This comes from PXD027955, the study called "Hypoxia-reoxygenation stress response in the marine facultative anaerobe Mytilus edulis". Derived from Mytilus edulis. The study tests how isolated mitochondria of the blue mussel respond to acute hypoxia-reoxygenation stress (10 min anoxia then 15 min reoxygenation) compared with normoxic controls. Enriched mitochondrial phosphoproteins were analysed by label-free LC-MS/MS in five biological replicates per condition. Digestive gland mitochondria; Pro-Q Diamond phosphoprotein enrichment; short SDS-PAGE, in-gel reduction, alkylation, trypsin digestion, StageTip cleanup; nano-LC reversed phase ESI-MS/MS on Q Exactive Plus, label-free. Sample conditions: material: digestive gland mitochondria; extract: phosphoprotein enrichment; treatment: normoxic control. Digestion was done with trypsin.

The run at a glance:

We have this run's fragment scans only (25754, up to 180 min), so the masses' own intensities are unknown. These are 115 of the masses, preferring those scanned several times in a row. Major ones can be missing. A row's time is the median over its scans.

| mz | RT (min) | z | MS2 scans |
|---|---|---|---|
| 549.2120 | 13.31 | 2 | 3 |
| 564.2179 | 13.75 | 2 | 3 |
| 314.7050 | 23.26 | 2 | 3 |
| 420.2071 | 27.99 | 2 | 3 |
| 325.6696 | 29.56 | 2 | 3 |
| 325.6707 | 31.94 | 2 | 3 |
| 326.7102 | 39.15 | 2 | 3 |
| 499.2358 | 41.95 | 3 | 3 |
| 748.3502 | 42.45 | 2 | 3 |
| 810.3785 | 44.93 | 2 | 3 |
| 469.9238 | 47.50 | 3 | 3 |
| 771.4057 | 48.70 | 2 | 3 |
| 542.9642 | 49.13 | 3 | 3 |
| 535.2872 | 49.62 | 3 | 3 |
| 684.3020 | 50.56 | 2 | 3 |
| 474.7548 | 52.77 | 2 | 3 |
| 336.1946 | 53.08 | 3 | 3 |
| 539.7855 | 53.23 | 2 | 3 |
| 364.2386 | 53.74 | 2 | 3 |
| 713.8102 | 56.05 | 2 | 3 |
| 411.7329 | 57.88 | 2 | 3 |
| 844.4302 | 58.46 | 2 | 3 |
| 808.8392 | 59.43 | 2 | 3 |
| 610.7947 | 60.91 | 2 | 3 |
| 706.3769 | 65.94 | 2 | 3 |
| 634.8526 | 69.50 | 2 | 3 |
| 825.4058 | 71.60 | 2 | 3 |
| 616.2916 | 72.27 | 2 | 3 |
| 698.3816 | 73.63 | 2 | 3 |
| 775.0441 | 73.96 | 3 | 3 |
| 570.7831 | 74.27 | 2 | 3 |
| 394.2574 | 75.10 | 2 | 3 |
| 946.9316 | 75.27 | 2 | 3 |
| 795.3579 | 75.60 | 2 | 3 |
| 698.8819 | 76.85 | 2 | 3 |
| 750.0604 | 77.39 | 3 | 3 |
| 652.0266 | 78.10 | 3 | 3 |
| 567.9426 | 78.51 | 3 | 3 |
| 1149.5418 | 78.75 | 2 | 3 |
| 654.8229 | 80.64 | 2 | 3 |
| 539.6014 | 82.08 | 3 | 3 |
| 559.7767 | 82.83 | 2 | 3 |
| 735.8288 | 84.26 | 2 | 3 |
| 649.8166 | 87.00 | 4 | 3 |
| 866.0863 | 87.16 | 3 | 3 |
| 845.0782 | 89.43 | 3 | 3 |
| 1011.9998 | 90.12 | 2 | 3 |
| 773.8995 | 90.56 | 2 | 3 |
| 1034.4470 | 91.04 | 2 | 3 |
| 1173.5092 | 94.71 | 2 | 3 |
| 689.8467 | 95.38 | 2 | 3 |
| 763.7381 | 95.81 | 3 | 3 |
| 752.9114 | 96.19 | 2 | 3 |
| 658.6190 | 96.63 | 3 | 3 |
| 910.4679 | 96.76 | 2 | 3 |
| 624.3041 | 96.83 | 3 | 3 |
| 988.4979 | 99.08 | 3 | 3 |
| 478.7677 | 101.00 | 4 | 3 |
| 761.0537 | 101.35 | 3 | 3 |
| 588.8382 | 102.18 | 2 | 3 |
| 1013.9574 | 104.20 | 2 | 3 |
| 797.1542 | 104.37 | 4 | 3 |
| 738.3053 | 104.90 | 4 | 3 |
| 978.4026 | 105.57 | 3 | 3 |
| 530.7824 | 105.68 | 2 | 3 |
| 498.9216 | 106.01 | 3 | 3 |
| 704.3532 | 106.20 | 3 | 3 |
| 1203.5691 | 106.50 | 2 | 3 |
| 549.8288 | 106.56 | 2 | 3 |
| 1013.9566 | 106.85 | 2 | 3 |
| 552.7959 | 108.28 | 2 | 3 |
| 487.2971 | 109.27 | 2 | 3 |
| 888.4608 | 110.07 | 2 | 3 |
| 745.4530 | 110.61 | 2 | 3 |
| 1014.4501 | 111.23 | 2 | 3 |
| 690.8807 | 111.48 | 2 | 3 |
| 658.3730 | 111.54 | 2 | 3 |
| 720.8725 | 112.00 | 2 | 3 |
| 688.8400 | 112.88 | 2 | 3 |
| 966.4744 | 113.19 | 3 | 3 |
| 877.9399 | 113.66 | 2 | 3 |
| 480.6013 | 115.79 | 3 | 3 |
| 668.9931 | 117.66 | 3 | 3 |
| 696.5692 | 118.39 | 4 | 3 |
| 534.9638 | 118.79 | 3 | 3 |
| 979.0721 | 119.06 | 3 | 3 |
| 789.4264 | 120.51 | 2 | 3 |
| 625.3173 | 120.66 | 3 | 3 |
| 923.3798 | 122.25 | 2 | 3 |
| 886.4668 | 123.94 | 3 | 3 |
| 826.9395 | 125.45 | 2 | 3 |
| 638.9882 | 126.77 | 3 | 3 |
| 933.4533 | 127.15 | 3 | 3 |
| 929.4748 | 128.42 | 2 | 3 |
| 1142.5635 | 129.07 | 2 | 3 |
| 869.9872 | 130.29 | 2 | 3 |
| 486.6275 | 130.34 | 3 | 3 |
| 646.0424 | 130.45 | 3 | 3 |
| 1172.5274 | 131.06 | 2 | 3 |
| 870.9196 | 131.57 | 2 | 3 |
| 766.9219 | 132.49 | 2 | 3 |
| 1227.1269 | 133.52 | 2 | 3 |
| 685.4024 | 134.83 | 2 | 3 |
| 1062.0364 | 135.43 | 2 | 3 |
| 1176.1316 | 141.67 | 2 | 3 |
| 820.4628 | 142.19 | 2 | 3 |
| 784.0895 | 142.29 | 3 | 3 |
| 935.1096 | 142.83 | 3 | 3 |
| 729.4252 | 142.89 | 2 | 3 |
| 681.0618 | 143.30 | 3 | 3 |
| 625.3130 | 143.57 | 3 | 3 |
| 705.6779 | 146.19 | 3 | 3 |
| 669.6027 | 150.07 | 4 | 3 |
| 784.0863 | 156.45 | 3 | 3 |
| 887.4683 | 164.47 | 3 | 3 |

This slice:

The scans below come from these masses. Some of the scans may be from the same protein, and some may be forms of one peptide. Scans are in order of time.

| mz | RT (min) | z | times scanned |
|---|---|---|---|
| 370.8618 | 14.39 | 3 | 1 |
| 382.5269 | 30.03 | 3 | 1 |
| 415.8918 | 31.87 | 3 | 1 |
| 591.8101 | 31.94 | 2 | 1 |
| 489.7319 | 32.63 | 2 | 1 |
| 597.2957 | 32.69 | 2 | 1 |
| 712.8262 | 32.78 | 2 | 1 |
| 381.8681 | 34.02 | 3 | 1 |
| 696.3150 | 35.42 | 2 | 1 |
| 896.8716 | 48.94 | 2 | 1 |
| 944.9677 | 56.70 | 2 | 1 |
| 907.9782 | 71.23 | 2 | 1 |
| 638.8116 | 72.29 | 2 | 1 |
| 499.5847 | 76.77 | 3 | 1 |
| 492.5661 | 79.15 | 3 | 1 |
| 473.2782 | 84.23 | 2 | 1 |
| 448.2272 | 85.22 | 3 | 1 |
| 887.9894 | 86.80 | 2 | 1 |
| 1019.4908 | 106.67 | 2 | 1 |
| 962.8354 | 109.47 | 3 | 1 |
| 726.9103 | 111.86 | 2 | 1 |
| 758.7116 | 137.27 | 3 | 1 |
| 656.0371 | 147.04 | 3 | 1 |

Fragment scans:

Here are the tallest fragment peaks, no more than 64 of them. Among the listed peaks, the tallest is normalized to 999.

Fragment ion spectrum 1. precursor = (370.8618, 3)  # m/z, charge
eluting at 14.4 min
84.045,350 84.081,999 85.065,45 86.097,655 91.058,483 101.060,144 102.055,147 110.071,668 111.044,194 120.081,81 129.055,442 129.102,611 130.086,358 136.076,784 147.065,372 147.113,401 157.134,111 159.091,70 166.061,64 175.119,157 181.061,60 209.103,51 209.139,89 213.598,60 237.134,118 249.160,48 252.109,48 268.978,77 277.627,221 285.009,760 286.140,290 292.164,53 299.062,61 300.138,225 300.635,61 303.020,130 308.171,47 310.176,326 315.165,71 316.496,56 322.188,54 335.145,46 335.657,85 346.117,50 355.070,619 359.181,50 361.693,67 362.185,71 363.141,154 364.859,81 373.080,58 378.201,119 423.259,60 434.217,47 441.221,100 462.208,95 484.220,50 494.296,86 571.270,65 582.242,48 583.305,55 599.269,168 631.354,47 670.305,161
Plausible peptides:
  ENHVHAIYK - 0.99
Fragment ions: 84.05 is imm(E-H2O); 84.08 is imm(K-NH3); 86.10 is imm(L/I); 102.06 is a1; 110.07 is imm(H); 129.10 is y1-H2O; 130.09 is y1-NH3; 136.08 is imm(Y); 147.11 is y1; 292.16 is y2-H2O; 300.14 is b5-H2O^2+; 308.17 is internal VHA; 310.18 is y2; 322.19 is internal HAI; 335.66 is b6-H2O^2+; 363.14 is b3-H2O; 364.86 is prec-H2O^3+; 423.26 is y3; 462.21 is b4-H2O; 494.30 is y4; 599.27 is b5-H2O; 631.35 is y5; 670.31 is b6-H2O

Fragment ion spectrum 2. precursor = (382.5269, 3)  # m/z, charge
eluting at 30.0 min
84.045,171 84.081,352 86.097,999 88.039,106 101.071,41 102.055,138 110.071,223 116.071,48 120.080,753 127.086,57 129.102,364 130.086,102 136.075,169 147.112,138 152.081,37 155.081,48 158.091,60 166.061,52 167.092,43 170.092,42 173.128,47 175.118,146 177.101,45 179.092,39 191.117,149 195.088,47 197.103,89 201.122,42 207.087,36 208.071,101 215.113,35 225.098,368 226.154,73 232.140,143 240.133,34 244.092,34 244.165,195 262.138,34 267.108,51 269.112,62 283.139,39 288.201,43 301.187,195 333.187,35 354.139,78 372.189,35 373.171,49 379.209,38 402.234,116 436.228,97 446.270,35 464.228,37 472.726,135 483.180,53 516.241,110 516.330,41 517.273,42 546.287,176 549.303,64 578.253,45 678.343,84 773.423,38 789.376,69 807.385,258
Plausible peptides:
  ISHEEFTGPK via the M+1 peak - 0.99
Fragment ions: 84.05 is imm(E-H2O); 84.08 is imm(K-NH3); 86.10 is imm(L/I); 102.06 is imm(E); 110.07 is imm(H); 120.08 is imm(F); 127.09 is internal GP-CO; 129.10 is y1-H2O; 130.09 is y1-NH3; 147.11 is y1; 155.08 is internal GP; 173.13 is a2; 197.10 is internal SH-CO; 201.12 is b2; 207.09 is internal SH-H2O; 225.10 is internal SH; 226.15 is y2-H2O; 244.17 is y2; 267.11 is internal HE; 301.19 is y3; 354.14 is internal SHE; 402.23 is y4; 472.73 is y8^2+; 483.18 is internal SHEE; 516.24 is y9^2+; 549.30 is y5; 578.25 is b5-H2O; 678.34 is y6; 789.38 is y7-H2O; 807.39 is y7

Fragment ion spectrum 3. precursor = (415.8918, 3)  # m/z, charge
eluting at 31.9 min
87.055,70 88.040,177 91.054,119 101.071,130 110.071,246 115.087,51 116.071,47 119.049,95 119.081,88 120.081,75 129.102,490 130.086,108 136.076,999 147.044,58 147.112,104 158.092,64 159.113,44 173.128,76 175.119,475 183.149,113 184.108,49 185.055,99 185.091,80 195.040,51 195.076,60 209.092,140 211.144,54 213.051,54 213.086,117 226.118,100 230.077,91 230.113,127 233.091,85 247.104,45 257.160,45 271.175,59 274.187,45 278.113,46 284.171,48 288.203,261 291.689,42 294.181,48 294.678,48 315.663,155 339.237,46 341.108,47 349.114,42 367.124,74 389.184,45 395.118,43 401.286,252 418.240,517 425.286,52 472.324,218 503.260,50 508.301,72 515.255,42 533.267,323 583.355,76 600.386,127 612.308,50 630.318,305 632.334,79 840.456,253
Plausible peptides:
  YNKPLPDGSVR - 0.99
Fragment ions: 87.06 is imm(N); 88.04 is imm(D); 136.08 is imm(Y); 158.09 is y1-NH3; 175.12 is y1; 183.15 is internal PL-CO; 185.09 is internal PD-CO; 211.14 is internal PL; 213.09 is internal PD; 257.16 is y2-NH3; 274.19 is y2; 278.11 is b2; 315.66 is y6^2+; 339.24 is internal KPL; 389.18 is b3-NH3; 418.24 is y4; 503.26 is b4; 515.26 is y5-H2O; 533.27 is y5; 612.31 is y6-H2O; 630.32 is y6; 840.46 is y8

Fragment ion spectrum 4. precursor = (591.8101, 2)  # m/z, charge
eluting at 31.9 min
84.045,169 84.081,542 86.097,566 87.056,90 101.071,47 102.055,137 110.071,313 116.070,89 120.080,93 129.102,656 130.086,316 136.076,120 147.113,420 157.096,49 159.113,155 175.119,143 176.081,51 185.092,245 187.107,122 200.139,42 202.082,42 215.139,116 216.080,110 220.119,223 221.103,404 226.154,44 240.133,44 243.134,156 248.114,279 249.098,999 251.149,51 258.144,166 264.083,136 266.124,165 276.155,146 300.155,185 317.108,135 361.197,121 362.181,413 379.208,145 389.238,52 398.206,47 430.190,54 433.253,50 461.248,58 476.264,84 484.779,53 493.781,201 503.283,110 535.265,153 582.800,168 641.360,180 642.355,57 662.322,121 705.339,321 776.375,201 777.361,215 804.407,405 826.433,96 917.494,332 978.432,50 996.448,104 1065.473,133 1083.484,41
Plausible peptides:
  QHLVSDNLEK - 0.99
Fragment ions: 84.05 is imm(E-H2O); 84.08 is imm(K-NH3); 86.10 is imm(L/I); 87.06 is imm(N); 101.07 is a1; 102.06 is imm(E); 110.07 is imm(H); 129.10 is y1-H2O; 130.09 is y1-NH3; 147.11 is y1; 159.11 is internal VS-CO; 187.11 is internal VS; 215.14 is internal LE-CO; 243.13 is internal LE; 248.11 is b2-H2O; 249.10 is b2-NH3; 251.15 is internal HL; 258.14 is y2-H2O; 266.12 is b2; 276.16 is y2; 317.11 is internal SDN; 361.20 is b3-H2O; 362.18 is b3-NH3; 379.21 is b3; 389.24 is y3; 430.19 is internal SDNL; 461.25 is b4-NH3; 503.28 is y4; 582.80 is prec-H2O^2+; 662.32 is b6-H2O; 705.34 is y6; 804.41 is y7; 917.49 is y8

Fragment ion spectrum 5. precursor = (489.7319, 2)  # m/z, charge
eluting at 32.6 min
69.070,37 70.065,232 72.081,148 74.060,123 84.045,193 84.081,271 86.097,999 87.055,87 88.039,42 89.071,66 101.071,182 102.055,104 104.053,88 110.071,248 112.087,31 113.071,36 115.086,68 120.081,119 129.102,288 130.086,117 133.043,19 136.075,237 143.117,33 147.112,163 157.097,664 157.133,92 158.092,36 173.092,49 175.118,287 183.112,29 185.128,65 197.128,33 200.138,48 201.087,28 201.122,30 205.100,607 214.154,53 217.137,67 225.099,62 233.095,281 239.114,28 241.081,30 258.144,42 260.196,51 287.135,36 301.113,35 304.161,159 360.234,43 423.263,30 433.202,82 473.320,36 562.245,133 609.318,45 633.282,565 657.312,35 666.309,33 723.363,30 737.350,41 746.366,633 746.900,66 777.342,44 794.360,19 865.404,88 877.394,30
Plausible peptides:
  TMIAEEER - 0.99
Fragment ions: 74.06 is a1; 84.05 is imm(E-H2O); 86.10 is imm(L/I); 102.06 is imm(E); 104.05 is imm(M); 112.09 is imm(R-NH3); 157.13 is internal IA-CO; 158.09 is y1-NH3; 173.09 is internal AE-CO; 175.12 is y1; 185.13 is internal IA; 201.09 is internal AE; 205.10 is a2; 233.10 is b2; 287.14 is y2-NH3; 304.16 is y2; 433.20 is y3; 562.25 is y4; 633.28 is y5; 746.37 is y6

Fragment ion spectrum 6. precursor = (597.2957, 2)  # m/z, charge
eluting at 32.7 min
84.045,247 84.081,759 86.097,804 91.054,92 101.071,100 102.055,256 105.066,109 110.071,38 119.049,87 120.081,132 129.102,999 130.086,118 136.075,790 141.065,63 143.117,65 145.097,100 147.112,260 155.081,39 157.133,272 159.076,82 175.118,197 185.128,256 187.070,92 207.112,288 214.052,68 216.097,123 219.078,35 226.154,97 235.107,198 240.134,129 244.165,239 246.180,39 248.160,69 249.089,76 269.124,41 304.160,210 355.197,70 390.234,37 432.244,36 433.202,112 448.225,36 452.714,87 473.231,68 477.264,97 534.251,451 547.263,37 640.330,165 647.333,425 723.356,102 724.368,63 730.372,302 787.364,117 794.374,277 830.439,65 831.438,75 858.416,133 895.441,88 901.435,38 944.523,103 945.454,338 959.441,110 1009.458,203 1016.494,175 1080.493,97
Plausible peptides:
  IASQM[+15.9949]ITEER - 0.99
Fragment ions: 84.05 is imm(E-H2O); 86.10 is imm(L/I); 101.07 is imm(Q); 102.06 is imm(E); 157.13 is a2; 175.12 is y1; 185.13 is b2; 244.17 is a3; 304.16 is y2; 433.20 is y3; 452.71 is y7-H2O^2+; 534.25 is y4; 647.33 is y5; 730.37 is y6-CH4SO; 794.37 is y6; 945.45 is y8-CH4SO; 1009.46 is y8; 1016.49 is y9-CH4SO; 1080.49 is y9

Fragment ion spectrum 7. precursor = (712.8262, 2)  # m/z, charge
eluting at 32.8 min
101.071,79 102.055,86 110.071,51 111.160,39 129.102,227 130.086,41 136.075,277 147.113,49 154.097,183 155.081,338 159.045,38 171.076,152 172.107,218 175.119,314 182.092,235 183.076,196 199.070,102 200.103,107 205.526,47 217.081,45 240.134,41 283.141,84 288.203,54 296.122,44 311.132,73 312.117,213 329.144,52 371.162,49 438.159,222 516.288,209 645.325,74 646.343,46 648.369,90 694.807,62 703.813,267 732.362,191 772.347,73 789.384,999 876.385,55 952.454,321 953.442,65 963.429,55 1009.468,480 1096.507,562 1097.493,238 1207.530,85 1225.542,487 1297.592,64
Plausible peptides:
  QAESGYGSENNLR - 0.99
Fragment ions: 101.07 is a1; 102.06 is imm(E); 136.08 is imm(Y); 172.11 is a2; 175.12 is y1; 182.09 is b2-H2O; 183.08 is b2-NH3; 199.07 is internal ES-H2O; 200.10 is b2; 217.08 is internal ES; 288.20 is y2; 311.13 is b3-H2O; 312.12 is b3-NH3; 329.14 is b3; 516.29 is y4; 645.33 is y5; 703.81 is prec-H2O^2+; 732.36 is y6; 789.38 is y7; 952.45 is y8; 1009.47 is y9; 1096.51 is y10; 1207.53 is y11-H2O; 1225.54 is y11

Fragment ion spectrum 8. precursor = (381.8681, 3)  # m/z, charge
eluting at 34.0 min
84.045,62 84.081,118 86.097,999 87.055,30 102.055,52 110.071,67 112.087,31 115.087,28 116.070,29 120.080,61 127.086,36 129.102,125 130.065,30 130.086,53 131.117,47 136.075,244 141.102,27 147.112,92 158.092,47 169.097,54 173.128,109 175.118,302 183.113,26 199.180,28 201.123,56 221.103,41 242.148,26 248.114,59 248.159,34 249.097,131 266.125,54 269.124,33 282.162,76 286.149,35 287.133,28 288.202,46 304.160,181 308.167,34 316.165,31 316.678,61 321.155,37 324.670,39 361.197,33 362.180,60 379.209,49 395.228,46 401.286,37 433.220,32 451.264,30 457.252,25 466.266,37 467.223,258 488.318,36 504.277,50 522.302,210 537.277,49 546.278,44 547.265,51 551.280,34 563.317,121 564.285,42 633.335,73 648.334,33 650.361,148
Plausible peptides:
  QHLANIYER - 0.99
Fragment ions: 84.05 is imm(E-H2O); 86.10 is imm(L/I); 87.06 is imm(N); 102.06 is imm(E); 110.07 is imm(H); 112.09 is imm(R-NH3); 136.08 is imm(Y); 158.09 is y1-NH3; 175.12 is y1; 248.11 is b2-H2O; 249.10 is b2-NH3; 266.13 is b2; 286.15 is y2-H2O; 287.13 is y2-NH3; 304.16 is y2; 361.20 is b3-H2O; 362.18 is b3-NH3; 379.21 is b3; 433.22 is b4-NH3; 467.22 is y3; 546.28 is b5-H2O; 547.27 is b5-NH3; 564.29 is b5

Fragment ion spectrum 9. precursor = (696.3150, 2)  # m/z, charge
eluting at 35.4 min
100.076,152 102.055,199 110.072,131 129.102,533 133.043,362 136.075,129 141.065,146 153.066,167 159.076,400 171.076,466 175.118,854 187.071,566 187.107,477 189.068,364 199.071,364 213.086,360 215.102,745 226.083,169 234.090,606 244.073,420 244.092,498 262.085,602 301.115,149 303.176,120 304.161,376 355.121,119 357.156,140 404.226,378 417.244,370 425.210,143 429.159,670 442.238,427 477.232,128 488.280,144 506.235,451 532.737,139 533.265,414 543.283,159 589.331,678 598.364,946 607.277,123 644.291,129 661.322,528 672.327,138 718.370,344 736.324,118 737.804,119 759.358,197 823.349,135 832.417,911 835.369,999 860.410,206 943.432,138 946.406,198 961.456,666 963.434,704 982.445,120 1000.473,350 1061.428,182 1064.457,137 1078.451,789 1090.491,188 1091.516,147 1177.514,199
Plausible peptides:
  VDVDQC[+71.0371]QETGAR - 0.90
Fragment ions: 102.06 is imm(E); 175.12 is y1; 187.11 is a2; 215.10 is b2; 303.18 is y3; 404.23 is y4; 533.27 is y5; 644.29 is y6-NH3; 661.32 is y6; 835.37 is y7; 946.41 is y8-NH3; 963.43 is y8; 1061.43 is y9-NH3; 1078.45 is y9; 1177.51 is y10

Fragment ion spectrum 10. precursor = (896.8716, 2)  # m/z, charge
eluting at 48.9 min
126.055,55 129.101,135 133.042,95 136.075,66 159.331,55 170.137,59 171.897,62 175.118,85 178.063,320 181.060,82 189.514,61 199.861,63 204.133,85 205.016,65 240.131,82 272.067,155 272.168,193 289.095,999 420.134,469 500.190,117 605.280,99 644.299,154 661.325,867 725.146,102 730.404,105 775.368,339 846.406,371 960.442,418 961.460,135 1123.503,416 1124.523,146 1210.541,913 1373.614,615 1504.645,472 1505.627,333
Plausible peptides:
  C[+57.0215]QMYSYNANPSSNTR - 0.99
Fragment ions: 133.04 is a1; 136.08 is imm(Y); 175.12 is y1; 272.07 is b2-NH3; 289.10 is b2; 420.13 is b3; 644.30 is y6-NH3; 661.33 is y6; 775.37 is y7; 846.41 is y8; 960.44 is y9; 1123.50 is y10; 1210.54 is y11; 1373.61 is y12; 1504.65 is y13

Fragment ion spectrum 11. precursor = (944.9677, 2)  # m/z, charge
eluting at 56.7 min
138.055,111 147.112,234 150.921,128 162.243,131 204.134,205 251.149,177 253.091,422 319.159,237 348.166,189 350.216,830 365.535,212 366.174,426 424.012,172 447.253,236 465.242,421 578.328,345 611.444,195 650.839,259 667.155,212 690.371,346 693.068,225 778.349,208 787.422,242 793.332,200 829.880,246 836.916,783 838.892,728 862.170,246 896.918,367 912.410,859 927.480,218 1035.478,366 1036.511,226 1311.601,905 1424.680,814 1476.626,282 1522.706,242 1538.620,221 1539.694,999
Plausible peptides:
  VLHDLFETEDKDKDGK - 0.99
Fragment ions: 147.11 is y1; 204.13 is y2; 251.15 is internal LH; 253.09 is internal HD; 319.16 is y3; 350.22 is b3; 366.17 is internal LHD; 447.25 is y4; 465.24 is b4; 578.33 is b5; 690.37 is y6; 829.88 is y14-H2O^2+; 838.89 is y14^2+; 1035.48 is y9; 1311.60 is y11; 1424.68 is y12; 1522.71 is y13-NH3; 1539.69 is y13

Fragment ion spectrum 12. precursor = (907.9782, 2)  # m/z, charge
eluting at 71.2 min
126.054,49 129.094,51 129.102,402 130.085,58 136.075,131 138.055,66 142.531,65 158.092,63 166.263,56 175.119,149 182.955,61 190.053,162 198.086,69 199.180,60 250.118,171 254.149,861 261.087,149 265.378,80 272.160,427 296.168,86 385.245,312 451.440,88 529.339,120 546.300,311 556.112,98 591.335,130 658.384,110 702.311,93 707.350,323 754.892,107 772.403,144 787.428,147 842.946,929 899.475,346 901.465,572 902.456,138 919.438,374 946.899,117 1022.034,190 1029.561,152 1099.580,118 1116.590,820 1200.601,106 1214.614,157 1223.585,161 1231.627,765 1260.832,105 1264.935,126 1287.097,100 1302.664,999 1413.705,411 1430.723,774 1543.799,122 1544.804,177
Plausible peptides:
  ASLLQADSKNEELQIR - 0.90
Fragment ions: 158.09 is y1-NH3; 175.12 is y1; 254.15 is b3-H2O; 272.16 is b3; 385.25 is b4; 529.34 is y4; 658.38 is y5; 707.35 is y12-NH3^2+; 772.40 is y13^2+; 787.43 is y6; 899.48 is prec-NH3^2+; 901.47 is y7; 1029.56 is y8; 1099.58 is y9-NH3; 1116.59 is y9; 1214.61 is y10-NH3; 1231.63 is y10; 1302.66 is y11; 1413.71 is y12-NH3; 1430.72 is y12; 1543.80 is y13; 1544.80 is y13 iso1

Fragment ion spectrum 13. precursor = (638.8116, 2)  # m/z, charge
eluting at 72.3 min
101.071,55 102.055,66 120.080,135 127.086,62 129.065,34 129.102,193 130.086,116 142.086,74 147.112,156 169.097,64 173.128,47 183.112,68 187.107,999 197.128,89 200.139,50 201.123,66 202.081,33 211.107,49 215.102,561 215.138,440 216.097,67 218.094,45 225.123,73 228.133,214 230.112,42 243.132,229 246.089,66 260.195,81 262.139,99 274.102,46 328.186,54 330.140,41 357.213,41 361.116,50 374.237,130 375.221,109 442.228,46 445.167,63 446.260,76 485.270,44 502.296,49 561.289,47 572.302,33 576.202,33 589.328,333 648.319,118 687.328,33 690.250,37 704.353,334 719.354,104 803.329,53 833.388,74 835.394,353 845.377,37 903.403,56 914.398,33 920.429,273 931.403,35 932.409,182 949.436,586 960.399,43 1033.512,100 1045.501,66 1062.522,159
Plausible peptides: none found

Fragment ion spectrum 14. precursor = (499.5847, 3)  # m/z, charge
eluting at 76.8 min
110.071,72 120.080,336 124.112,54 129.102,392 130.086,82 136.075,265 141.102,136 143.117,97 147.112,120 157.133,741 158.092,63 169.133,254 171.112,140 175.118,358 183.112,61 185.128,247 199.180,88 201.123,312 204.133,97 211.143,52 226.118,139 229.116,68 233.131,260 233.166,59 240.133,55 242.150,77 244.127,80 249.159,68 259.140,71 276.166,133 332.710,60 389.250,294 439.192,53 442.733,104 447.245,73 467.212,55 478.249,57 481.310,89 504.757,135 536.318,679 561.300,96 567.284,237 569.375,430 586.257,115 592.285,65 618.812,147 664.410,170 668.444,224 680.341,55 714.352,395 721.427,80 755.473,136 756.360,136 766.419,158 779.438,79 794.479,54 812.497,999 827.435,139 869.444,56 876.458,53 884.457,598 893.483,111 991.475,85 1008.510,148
Plausible peptides:
  M[+15.9949]IDIDNDKFLTR - 0.99
Fragment ions: 120.08 is imm(F); 158.09 is y1-NH3; 175.12 is y1; 233.13 is a2; 259.14 is y2-NH3; 276.17 is y2; 332.71 is y5^2+; 389.25 is y3; 447.25 is y7^2+; 478.25 is prec-CH4SO^3+; 504.76 is y8^2+; 536.32 is y4; 561.30 is y9^2+; 586.26 is b5-H2O; 618.81 is y10^2+; 664.41 is y5; 779.44 is y6; 876.46 is y7-NH3; 893.48 is y7; 991.48 is y8-NH3; 1008.51 is y8

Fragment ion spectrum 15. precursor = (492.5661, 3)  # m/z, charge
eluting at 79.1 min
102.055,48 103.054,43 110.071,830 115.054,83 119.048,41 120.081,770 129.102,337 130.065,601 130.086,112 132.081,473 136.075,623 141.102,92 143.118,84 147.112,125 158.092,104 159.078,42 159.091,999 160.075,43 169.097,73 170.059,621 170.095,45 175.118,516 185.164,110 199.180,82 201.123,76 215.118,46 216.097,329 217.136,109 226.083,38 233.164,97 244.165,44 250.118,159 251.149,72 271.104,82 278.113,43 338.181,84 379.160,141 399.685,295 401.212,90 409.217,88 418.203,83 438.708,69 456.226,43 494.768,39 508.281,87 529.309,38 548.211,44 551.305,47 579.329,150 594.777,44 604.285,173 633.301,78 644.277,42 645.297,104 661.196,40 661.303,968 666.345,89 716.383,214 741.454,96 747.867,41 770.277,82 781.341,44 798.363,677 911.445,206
Plausible peptides:
  WTNYLHGWQDR - 0.99
Fragment ions: 110.07 is imm(H); 136.08 is imm(Y); 158.09 is y1-NH3; 159.09 is imm(W); 175.12 is y1; 216.10 is internal TN; 250.12 is internal NY-CO; 251.15 is internal LH; 278.11 is internal NY; 379.16 is internal TNY; 399.69 is y6^2+; 418.20 is y3; 456.23 is y7^2+; 548.21 is b4-NH3; 594.78 is y9^2+; 604.29 is y4; 644.28 is y5-NH3; 645.30 is y10^2+; 661.30 is y5; 781.34 is y6-NH3; 798.36 is y6; 911.45 is y7

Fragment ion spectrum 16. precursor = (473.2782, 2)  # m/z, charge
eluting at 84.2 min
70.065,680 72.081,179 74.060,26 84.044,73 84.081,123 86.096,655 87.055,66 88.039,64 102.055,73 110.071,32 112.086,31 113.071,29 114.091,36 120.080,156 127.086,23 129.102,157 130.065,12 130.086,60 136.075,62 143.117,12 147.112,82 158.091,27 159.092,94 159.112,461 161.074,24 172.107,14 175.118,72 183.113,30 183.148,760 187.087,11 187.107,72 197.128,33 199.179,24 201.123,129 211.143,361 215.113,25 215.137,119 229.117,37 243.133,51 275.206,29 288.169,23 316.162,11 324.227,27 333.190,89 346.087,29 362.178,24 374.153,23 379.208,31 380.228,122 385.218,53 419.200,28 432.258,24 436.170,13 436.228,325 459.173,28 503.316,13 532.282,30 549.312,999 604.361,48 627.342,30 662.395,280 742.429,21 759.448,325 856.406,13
Plausible peptides:
  SVPIIGFGR - 0.99
Fragment ions: 70.07 is imm(P); 72.08 is imm(V); 86.10 is imm(L/I); 112.09 is imm(R-NH3); 120.08 is imm(F); 158.09 is y1-NH3; 159.11 is a2; 175.12 is y1; 183.15 is internal PI-CO; 187.11 is b2; 197.13 is internal VP; 211.14 is internal PI; 215.11 is y2-NH3; 324.23 is internal PII; 362.18 is y3-NH3; 379.21 is y3; 380.23 is y7^2+; 419.20 is y4-NH3; 436.23 is y4; 532.28 is y5-NH3; 549.31 is y5; 662.40 is y6; 759.45 is y7

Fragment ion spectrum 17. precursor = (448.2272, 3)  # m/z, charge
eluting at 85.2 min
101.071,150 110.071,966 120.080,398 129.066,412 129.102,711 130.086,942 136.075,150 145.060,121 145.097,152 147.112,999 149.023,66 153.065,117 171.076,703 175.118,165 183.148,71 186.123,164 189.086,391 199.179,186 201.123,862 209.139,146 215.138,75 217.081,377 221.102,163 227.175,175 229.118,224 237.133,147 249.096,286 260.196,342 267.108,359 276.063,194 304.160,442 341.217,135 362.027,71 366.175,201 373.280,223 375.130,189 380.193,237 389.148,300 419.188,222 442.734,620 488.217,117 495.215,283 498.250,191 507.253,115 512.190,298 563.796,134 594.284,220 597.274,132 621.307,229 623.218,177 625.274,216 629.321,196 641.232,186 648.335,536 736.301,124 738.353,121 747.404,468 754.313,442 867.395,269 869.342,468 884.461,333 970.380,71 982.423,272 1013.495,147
Plausible peptides:
  TDIEHVC[+57.0215]DLIK - 0.99
Fragment ions: 110.07 is imm(H); 129.10 is y1-H2O; 130.09 is y1-NH3; 147.11 is y1; 189.09 is a2; 217.08 is b2; 260.20 is y2; 366.18 is internal EHV; 373.28 is y3; 375.13 is internal VC[+57.0215]D; 380.19 is internal IEH; 389.15 is internal C[+57.0215]DL; 442.73 is y7^2+; 488.22 is internal VC[+57.0215]DL; 495.22 is internal DIEH; 498.25 is y8-H2O^2+; 507.25 is y8^2+; 512.19 is internal HVC[+57.0215]D; 563.80 is y9^2+; 621.31 is y10^2+; 648.34 is y5; 747.40 is y6; 884.46 is y7; 970.38 is b8; 1013.50 is y8

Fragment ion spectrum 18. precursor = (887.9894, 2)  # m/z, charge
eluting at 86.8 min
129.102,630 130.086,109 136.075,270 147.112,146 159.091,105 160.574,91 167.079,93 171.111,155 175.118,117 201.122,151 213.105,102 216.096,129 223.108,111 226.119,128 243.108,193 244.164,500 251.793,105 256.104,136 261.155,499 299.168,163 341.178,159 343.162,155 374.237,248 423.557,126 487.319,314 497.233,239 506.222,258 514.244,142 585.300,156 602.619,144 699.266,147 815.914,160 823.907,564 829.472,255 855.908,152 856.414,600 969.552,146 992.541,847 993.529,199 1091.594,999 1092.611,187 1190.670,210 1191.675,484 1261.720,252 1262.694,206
Plausible peptides:
  LGTNQAVVYNEVLLNK - 0.99
Fragment ions: 129.10 is y1-H2O; 130.09 is y1-NH3; 136.08 is imm(Y); 147.11 is y1; 171.11 is b2; 216.10 is internal TN; 243.11 is internal NQ; 244.16 is a3; 261.16 is y2; 299.17 is internal QAV; 374.24 is y3; 487.32 is y4; 497.23 is b5-NH3; 506.22 is internal VYNE; 585.30 is b6; 829.47 is y7; 992.54 is y8; 1091.59 is y9; 1190.67 is y10; 1261.72 is y11

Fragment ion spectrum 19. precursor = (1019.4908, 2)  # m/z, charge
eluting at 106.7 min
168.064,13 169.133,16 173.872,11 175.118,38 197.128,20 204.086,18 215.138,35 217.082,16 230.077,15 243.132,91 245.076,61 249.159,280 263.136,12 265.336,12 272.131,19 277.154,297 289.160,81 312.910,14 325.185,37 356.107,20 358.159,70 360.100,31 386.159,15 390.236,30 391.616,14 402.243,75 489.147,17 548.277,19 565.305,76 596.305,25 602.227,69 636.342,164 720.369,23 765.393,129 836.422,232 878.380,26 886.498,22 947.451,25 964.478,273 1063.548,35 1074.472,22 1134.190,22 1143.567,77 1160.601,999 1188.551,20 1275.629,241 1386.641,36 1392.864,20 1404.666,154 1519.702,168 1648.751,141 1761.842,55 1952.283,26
Plausible peptides:
  LYLEDEDPVQAEAYINR - 0.99
Fragment ions: 169.13 is internal PV-CO; 175.12 is y1; 197.13 is internal PV; 215.14 is internal LE-CO; 217.08 is internal ED-CO; 243.13 is internal LE; 245.08 is internal ED; 249.16 is a2; 272.13 is y2-NH3; 277.15 is b2; 289.16 is y2; 325.19 is internal PVQ; 358.16 is internal LED; 360.10 is internal DED; 390.24 is b3; 402.24 is y3; 489.15 is internal EDED; 548.28 is y4-NH3; 565.31 is y4; 596.31 is internal PVQAEA; 636.34 is y5; 765.39 is y6; 836.42 is y7; 878.38 is b7; 947.45 is y8-NH3; 964.48 is y8; 1063.55 is y9; 1143.57 is y10-NH3; 1160.60 is y10; 1275.63 is y11; 1404.67 is y12; 1519.70 is y13; 1648.75 is y14

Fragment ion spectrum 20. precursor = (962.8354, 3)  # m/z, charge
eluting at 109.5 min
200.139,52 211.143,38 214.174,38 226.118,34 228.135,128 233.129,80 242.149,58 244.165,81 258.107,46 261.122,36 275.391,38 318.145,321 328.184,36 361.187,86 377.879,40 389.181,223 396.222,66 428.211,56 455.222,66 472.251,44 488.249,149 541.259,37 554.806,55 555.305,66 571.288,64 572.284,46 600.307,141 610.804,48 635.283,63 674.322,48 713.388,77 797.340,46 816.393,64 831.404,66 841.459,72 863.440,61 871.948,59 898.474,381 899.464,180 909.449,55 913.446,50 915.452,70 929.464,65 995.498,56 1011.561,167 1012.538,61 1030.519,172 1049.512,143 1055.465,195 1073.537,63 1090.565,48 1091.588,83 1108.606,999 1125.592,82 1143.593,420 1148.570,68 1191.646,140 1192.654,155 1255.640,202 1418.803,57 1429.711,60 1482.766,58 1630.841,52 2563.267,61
Plausible peptides:
  IPNKDFDVTLPYGAVM[+15.9949]PLGQLQNNPK via the M+1 peak - 0.99
Fragment ions: 211.14 is b2; 228.14 is internal GAV; 233.13 is internal PY-CO; 242.15 is internal QL; 244.17 is y2; 261.12 is internal PY; 318.15 is internal PYG; 389.18 is internal PYGA; 396.22 is internal PLGQ; 455.22 is y4-NH3; 472.25 is y4; 488.25 is internal PYGAV; 554.81 is y10^2+; 555.31 is y10^2+ iso1; 600.31 is y5; 635.28 is internal PYGAVM[+15.9949]; 713.39 is y6; 841.46 is y7; 863.44 is y16-NH3^2+; 871.95 is y16^2+; 898.47 is y8; 929.46 is b8; 1011.56 is y9; 1030.52 is b9; 1091.59 is y10-NH3; 1108.61 is y10; 1125.59 is b10-H2O; 1143.59 is b10; 1191.65 is y11-CH4SO; 1192.65 is y11-CH4SO iso1; 1255.64 is y11; 1482.77 is y14; 1630.84 is b15

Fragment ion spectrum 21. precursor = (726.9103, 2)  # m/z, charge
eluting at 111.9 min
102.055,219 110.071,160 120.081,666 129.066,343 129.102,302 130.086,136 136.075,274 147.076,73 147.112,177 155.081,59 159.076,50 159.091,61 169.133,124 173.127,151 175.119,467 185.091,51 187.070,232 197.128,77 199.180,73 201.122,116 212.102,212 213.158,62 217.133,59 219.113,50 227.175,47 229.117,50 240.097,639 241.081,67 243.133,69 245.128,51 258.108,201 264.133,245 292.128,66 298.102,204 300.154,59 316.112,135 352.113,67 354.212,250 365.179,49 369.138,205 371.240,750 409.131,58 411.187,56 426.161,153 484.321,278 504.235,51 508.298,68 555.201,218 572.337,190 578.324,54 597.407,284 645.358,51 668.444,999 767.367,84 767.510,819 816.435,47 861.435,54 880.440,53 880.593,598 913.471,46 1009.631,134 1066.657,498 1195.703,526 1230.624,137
Plausible peptides:
  EQEGELVALIPVR - 0.99
Fragment ions: 102.06 is a1; 159.08 is internal EG-CO; 169.13 is internal PV-CO; 175.12 is y1; 187.07 is internal EG; 197.13 is internal PV; 199.18 is internal LI-CO; 213.16 is internal LV; 227.18 is internal LI; 240.10 is b2-H2O; 241.08 is b2-NH3; 243.13 is internal EL; 258.11 is b2; 298.10 is internal EGE-H2O; 300.15 is internal GEL; 316.11 is internal EGE; 354.21 is y3-NH3; 369.14 is b3-H2O; 371.24 is y3; 426.16 is b4-H2O; 484.32 is y4; 555.20 is b5-H2O; 597.41 is y5; 668.44 is y6; 767.51 is y7; 880.59 is y8; 1009.63 is y9; 1066.66 is y10; 1195.70 is y11

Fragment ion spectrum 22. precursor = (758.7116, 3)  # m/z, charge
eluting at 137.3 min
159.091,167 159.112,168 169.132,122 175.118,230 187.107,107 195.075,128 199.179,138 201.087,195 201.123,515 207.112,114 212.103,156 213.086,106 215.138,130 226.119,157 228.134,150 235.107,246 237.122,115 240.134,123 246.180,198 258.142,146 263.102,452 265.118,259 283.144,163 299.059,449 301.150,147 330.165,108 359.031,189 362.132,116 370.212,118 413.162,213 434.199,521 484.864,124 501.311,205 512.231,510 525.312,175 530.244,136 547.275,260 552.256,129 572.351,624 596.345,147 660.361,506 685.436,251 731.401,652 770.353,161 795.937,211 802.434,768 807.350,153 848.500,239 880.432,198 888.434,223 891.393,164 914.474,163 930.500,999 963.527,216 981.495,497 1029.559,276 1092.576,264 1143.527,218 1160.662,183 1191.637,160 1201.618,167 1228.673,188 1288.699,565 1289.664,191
Plausible peptides:
  SVNPDEAVAYGAAVQAAILSGDR - 0.90
Fragment ions: 159.11 is a2; 175.12 is y1; 187.11 is b2; 240.13 is internal LSG-H2O; 258.14 is internal LSG; 283.14 is b3-H2O; 301.15 is b3; 413.16 is internal PDEA; 434.20 is y4; 512.23 is internal PDEAV; 547.28 is y5; 660.36 is y6; 731.40 is y7; 802.43 is y8; 930.50 is y9; 1029.56 is y10; 1228.67 is y13

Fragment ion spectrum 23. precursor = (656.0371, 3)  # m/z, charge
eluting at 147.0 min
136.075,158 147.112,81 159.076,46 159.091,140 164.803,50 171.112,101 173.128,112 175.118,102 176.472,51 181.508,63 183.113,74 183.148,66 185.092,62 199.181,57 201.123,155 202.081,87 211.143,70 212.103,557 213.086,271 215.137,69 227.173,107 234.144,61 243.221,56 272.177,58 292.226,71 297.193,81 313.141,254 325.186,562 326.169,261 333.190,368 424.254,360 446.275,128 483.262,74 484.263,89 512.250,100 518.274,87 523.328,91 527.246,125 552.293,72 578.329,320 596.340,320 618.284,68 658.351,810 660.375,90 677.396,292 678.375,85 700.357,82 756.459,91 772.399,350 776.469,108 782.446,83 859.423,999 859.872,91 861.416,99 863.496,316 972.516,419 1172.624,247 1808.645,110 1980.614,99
Plausible peptides:
  LGTPNIVVSIISNPDLWK - 0.99
Fragment ions: 147.11 is y1; 159.08 is internal GT; 159.09 is imm(W); 171.11 is b2; 173.13 is internal SI-CO; 183.11 is internal SI-H2O; 185.09 is internal PD-CO; 199.18 is internal II-CO; 201.12 is internal SI; 202.08 is internal SN; 212.10 is internal PN; 213.09 is internal PD; 227.17 is internal II; 325.19 is internal PNI; 326.17 is internal PDL; 333.19 is y2; 424.25 is internal PNIV; 446.28 is y3; 483.26 is b5; 512.25 is internal PDLW; 578.33 is b6-H2O; 596.34 is b6; 658.35 is y5; 677.40 is b7-H2O; 678.38 is b7-NH3; 772.40 is y6; 776.47 is b8-H2O; 859.42 is y7; 863.50 is b9-H2O; 972.52 is y8; 1172.62 is y10

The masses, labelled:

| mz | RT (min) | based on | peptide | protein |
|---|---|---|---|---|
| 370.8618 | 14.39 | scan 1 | ENHVHAIYK | Poly [ADP-ribose] polymerase (A0A8S3S8Y7) |
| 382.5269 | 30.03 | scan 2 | ISHEEFTGPK via the M+1 peak | peptidylprolyl isomerase (A0A8S3T477) |
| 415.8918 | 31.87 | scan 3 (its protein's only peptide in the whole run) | YNKPLPDGSVR | Nicastrin (A0A8S3R3I6) (rests on one peptide) |
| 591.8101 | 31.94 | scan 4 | QHLVSDNLEK | TRPM2 (A0A8S3TJJ3) |
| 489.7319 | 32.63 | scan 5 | TMIAEEER | COP9 signalosome complex subunit 4 (A0A8S3RWI4) |
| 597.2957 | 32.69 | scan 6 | IASQM[+15.9949]ITEER | COP9 signalosome complex subunit 4 (A0A8S3RWI4) |
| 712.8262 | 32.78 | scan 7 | QAESGYGSENNLR | COL4A3BP (A0A8S3UES1) |
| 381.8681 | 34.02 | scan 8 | QHLANIYER | COP9 signalosome complex subunit 4 (A0A8S3RWI4) |
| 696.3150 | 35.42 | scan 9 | VDVDQC[+71.0371]QETGAR | Thioredoxin-like protein 1 (A0A8S3QJ24) |
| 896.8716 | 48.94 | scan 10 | C[+57.0215]QMYSYNANPSSNTR | Poly [ADP-ribose] polymerase (A0A8S3S8Y7) |
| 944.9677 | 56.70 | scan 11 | VLHDLFETEDKDKDGK | peptidylprolyl isomerase (A0A8S3T477) |
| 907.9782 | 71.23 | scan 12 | ASLLQADSKNEELQIR | COP9 signalosome complex subunit 4 (A0A8S3RWI4) |
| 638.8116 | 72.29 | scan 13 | unlabelled | - |
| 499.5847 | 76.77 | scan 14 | M[+15.9949]IDIDNDKFLTR | peptidylprolyl isomerase (A0A8S3T477) |
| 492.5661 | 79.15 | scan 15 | WTNYLHGWQDR | COL4A3BP (A0A8S3UES1) |
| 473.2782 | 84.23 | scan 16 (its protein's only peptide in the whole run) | SVPIIGFGR | Uncharacterized protein (A0A8S3T8K9) (rests on one peptide) |
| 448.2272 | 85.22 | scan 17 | TDIEHVC[+57.0215]DLIK | TRPM2 (A0A8S3TJJ3) |
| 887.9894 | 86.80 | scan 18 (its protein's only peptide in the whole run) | LGTNQAVVYNEVLLNK | C1QL (A0A8S3T3R8) (rests on one peptide) |
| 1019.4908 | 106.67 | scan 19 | LYLEDEDPVQAEAYINR | COP9 signalosome complex subunit 4 (A0A8S3RWI4) |
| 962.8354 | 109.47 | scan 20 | IPNKDFDVTLPYGAVM[+15.9949]PLGQLQNNPK via the M+1 peak | Poly [ADP-ribose] polymerase (A0A8S3S8Y7) |
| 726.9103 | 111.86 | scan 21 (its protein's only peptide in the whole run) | EQEGELVALIPVR | Transmembrane protein 106B (A0A8S3UN98) (rests on one peptide) |
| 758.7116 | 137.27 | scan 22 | SVNPDEAVAYGAAVQAAILSGDR | HSPA1s (A0A8S3UQK8) |
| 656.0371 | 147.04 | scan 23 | LGTPNIVVSIISNPDLWK | TRPM2 (A0A8S3TJJ3) |

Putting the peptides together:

- Scans 1, 10 and 20: 3 peptides of Poly [ADP-ribose] polymerase (MEDL_31189, A0A8S3S8Y7). These scans cover residues 38-46, 111-125 and 165-190 of its 227 residues.
- Scans 2, 11 and 14: 3 peptides of peptidylprolyl isomerase (MEDL_39664, A0A8S3T477). These scans cover residues 100-111 and 139-164 of its 168 residues.
- Scans 4, 17 and 23: 3 peptides of TRPM2 (MEDL_43346, A0A8S3TJJ3). These scans cover residues 85-102, 162-171 and 284-294 of its 1274 residues.
- Scans 5, 6, 8, 12 and 19: 5 peptides of COP9 signalosome complex subunit 4 (MEDL_24758, A0A8S3RWI4). These scans cover residues 621-629, 667-699, 728-735 and 851-860 of its 920 residues.
- Scans 7 and 15: 2 peptides of COL4A3BP (MEDL_54566, A0A8S3UES1). These scans cover residues 42-52 and 132-144 of its 629 residues.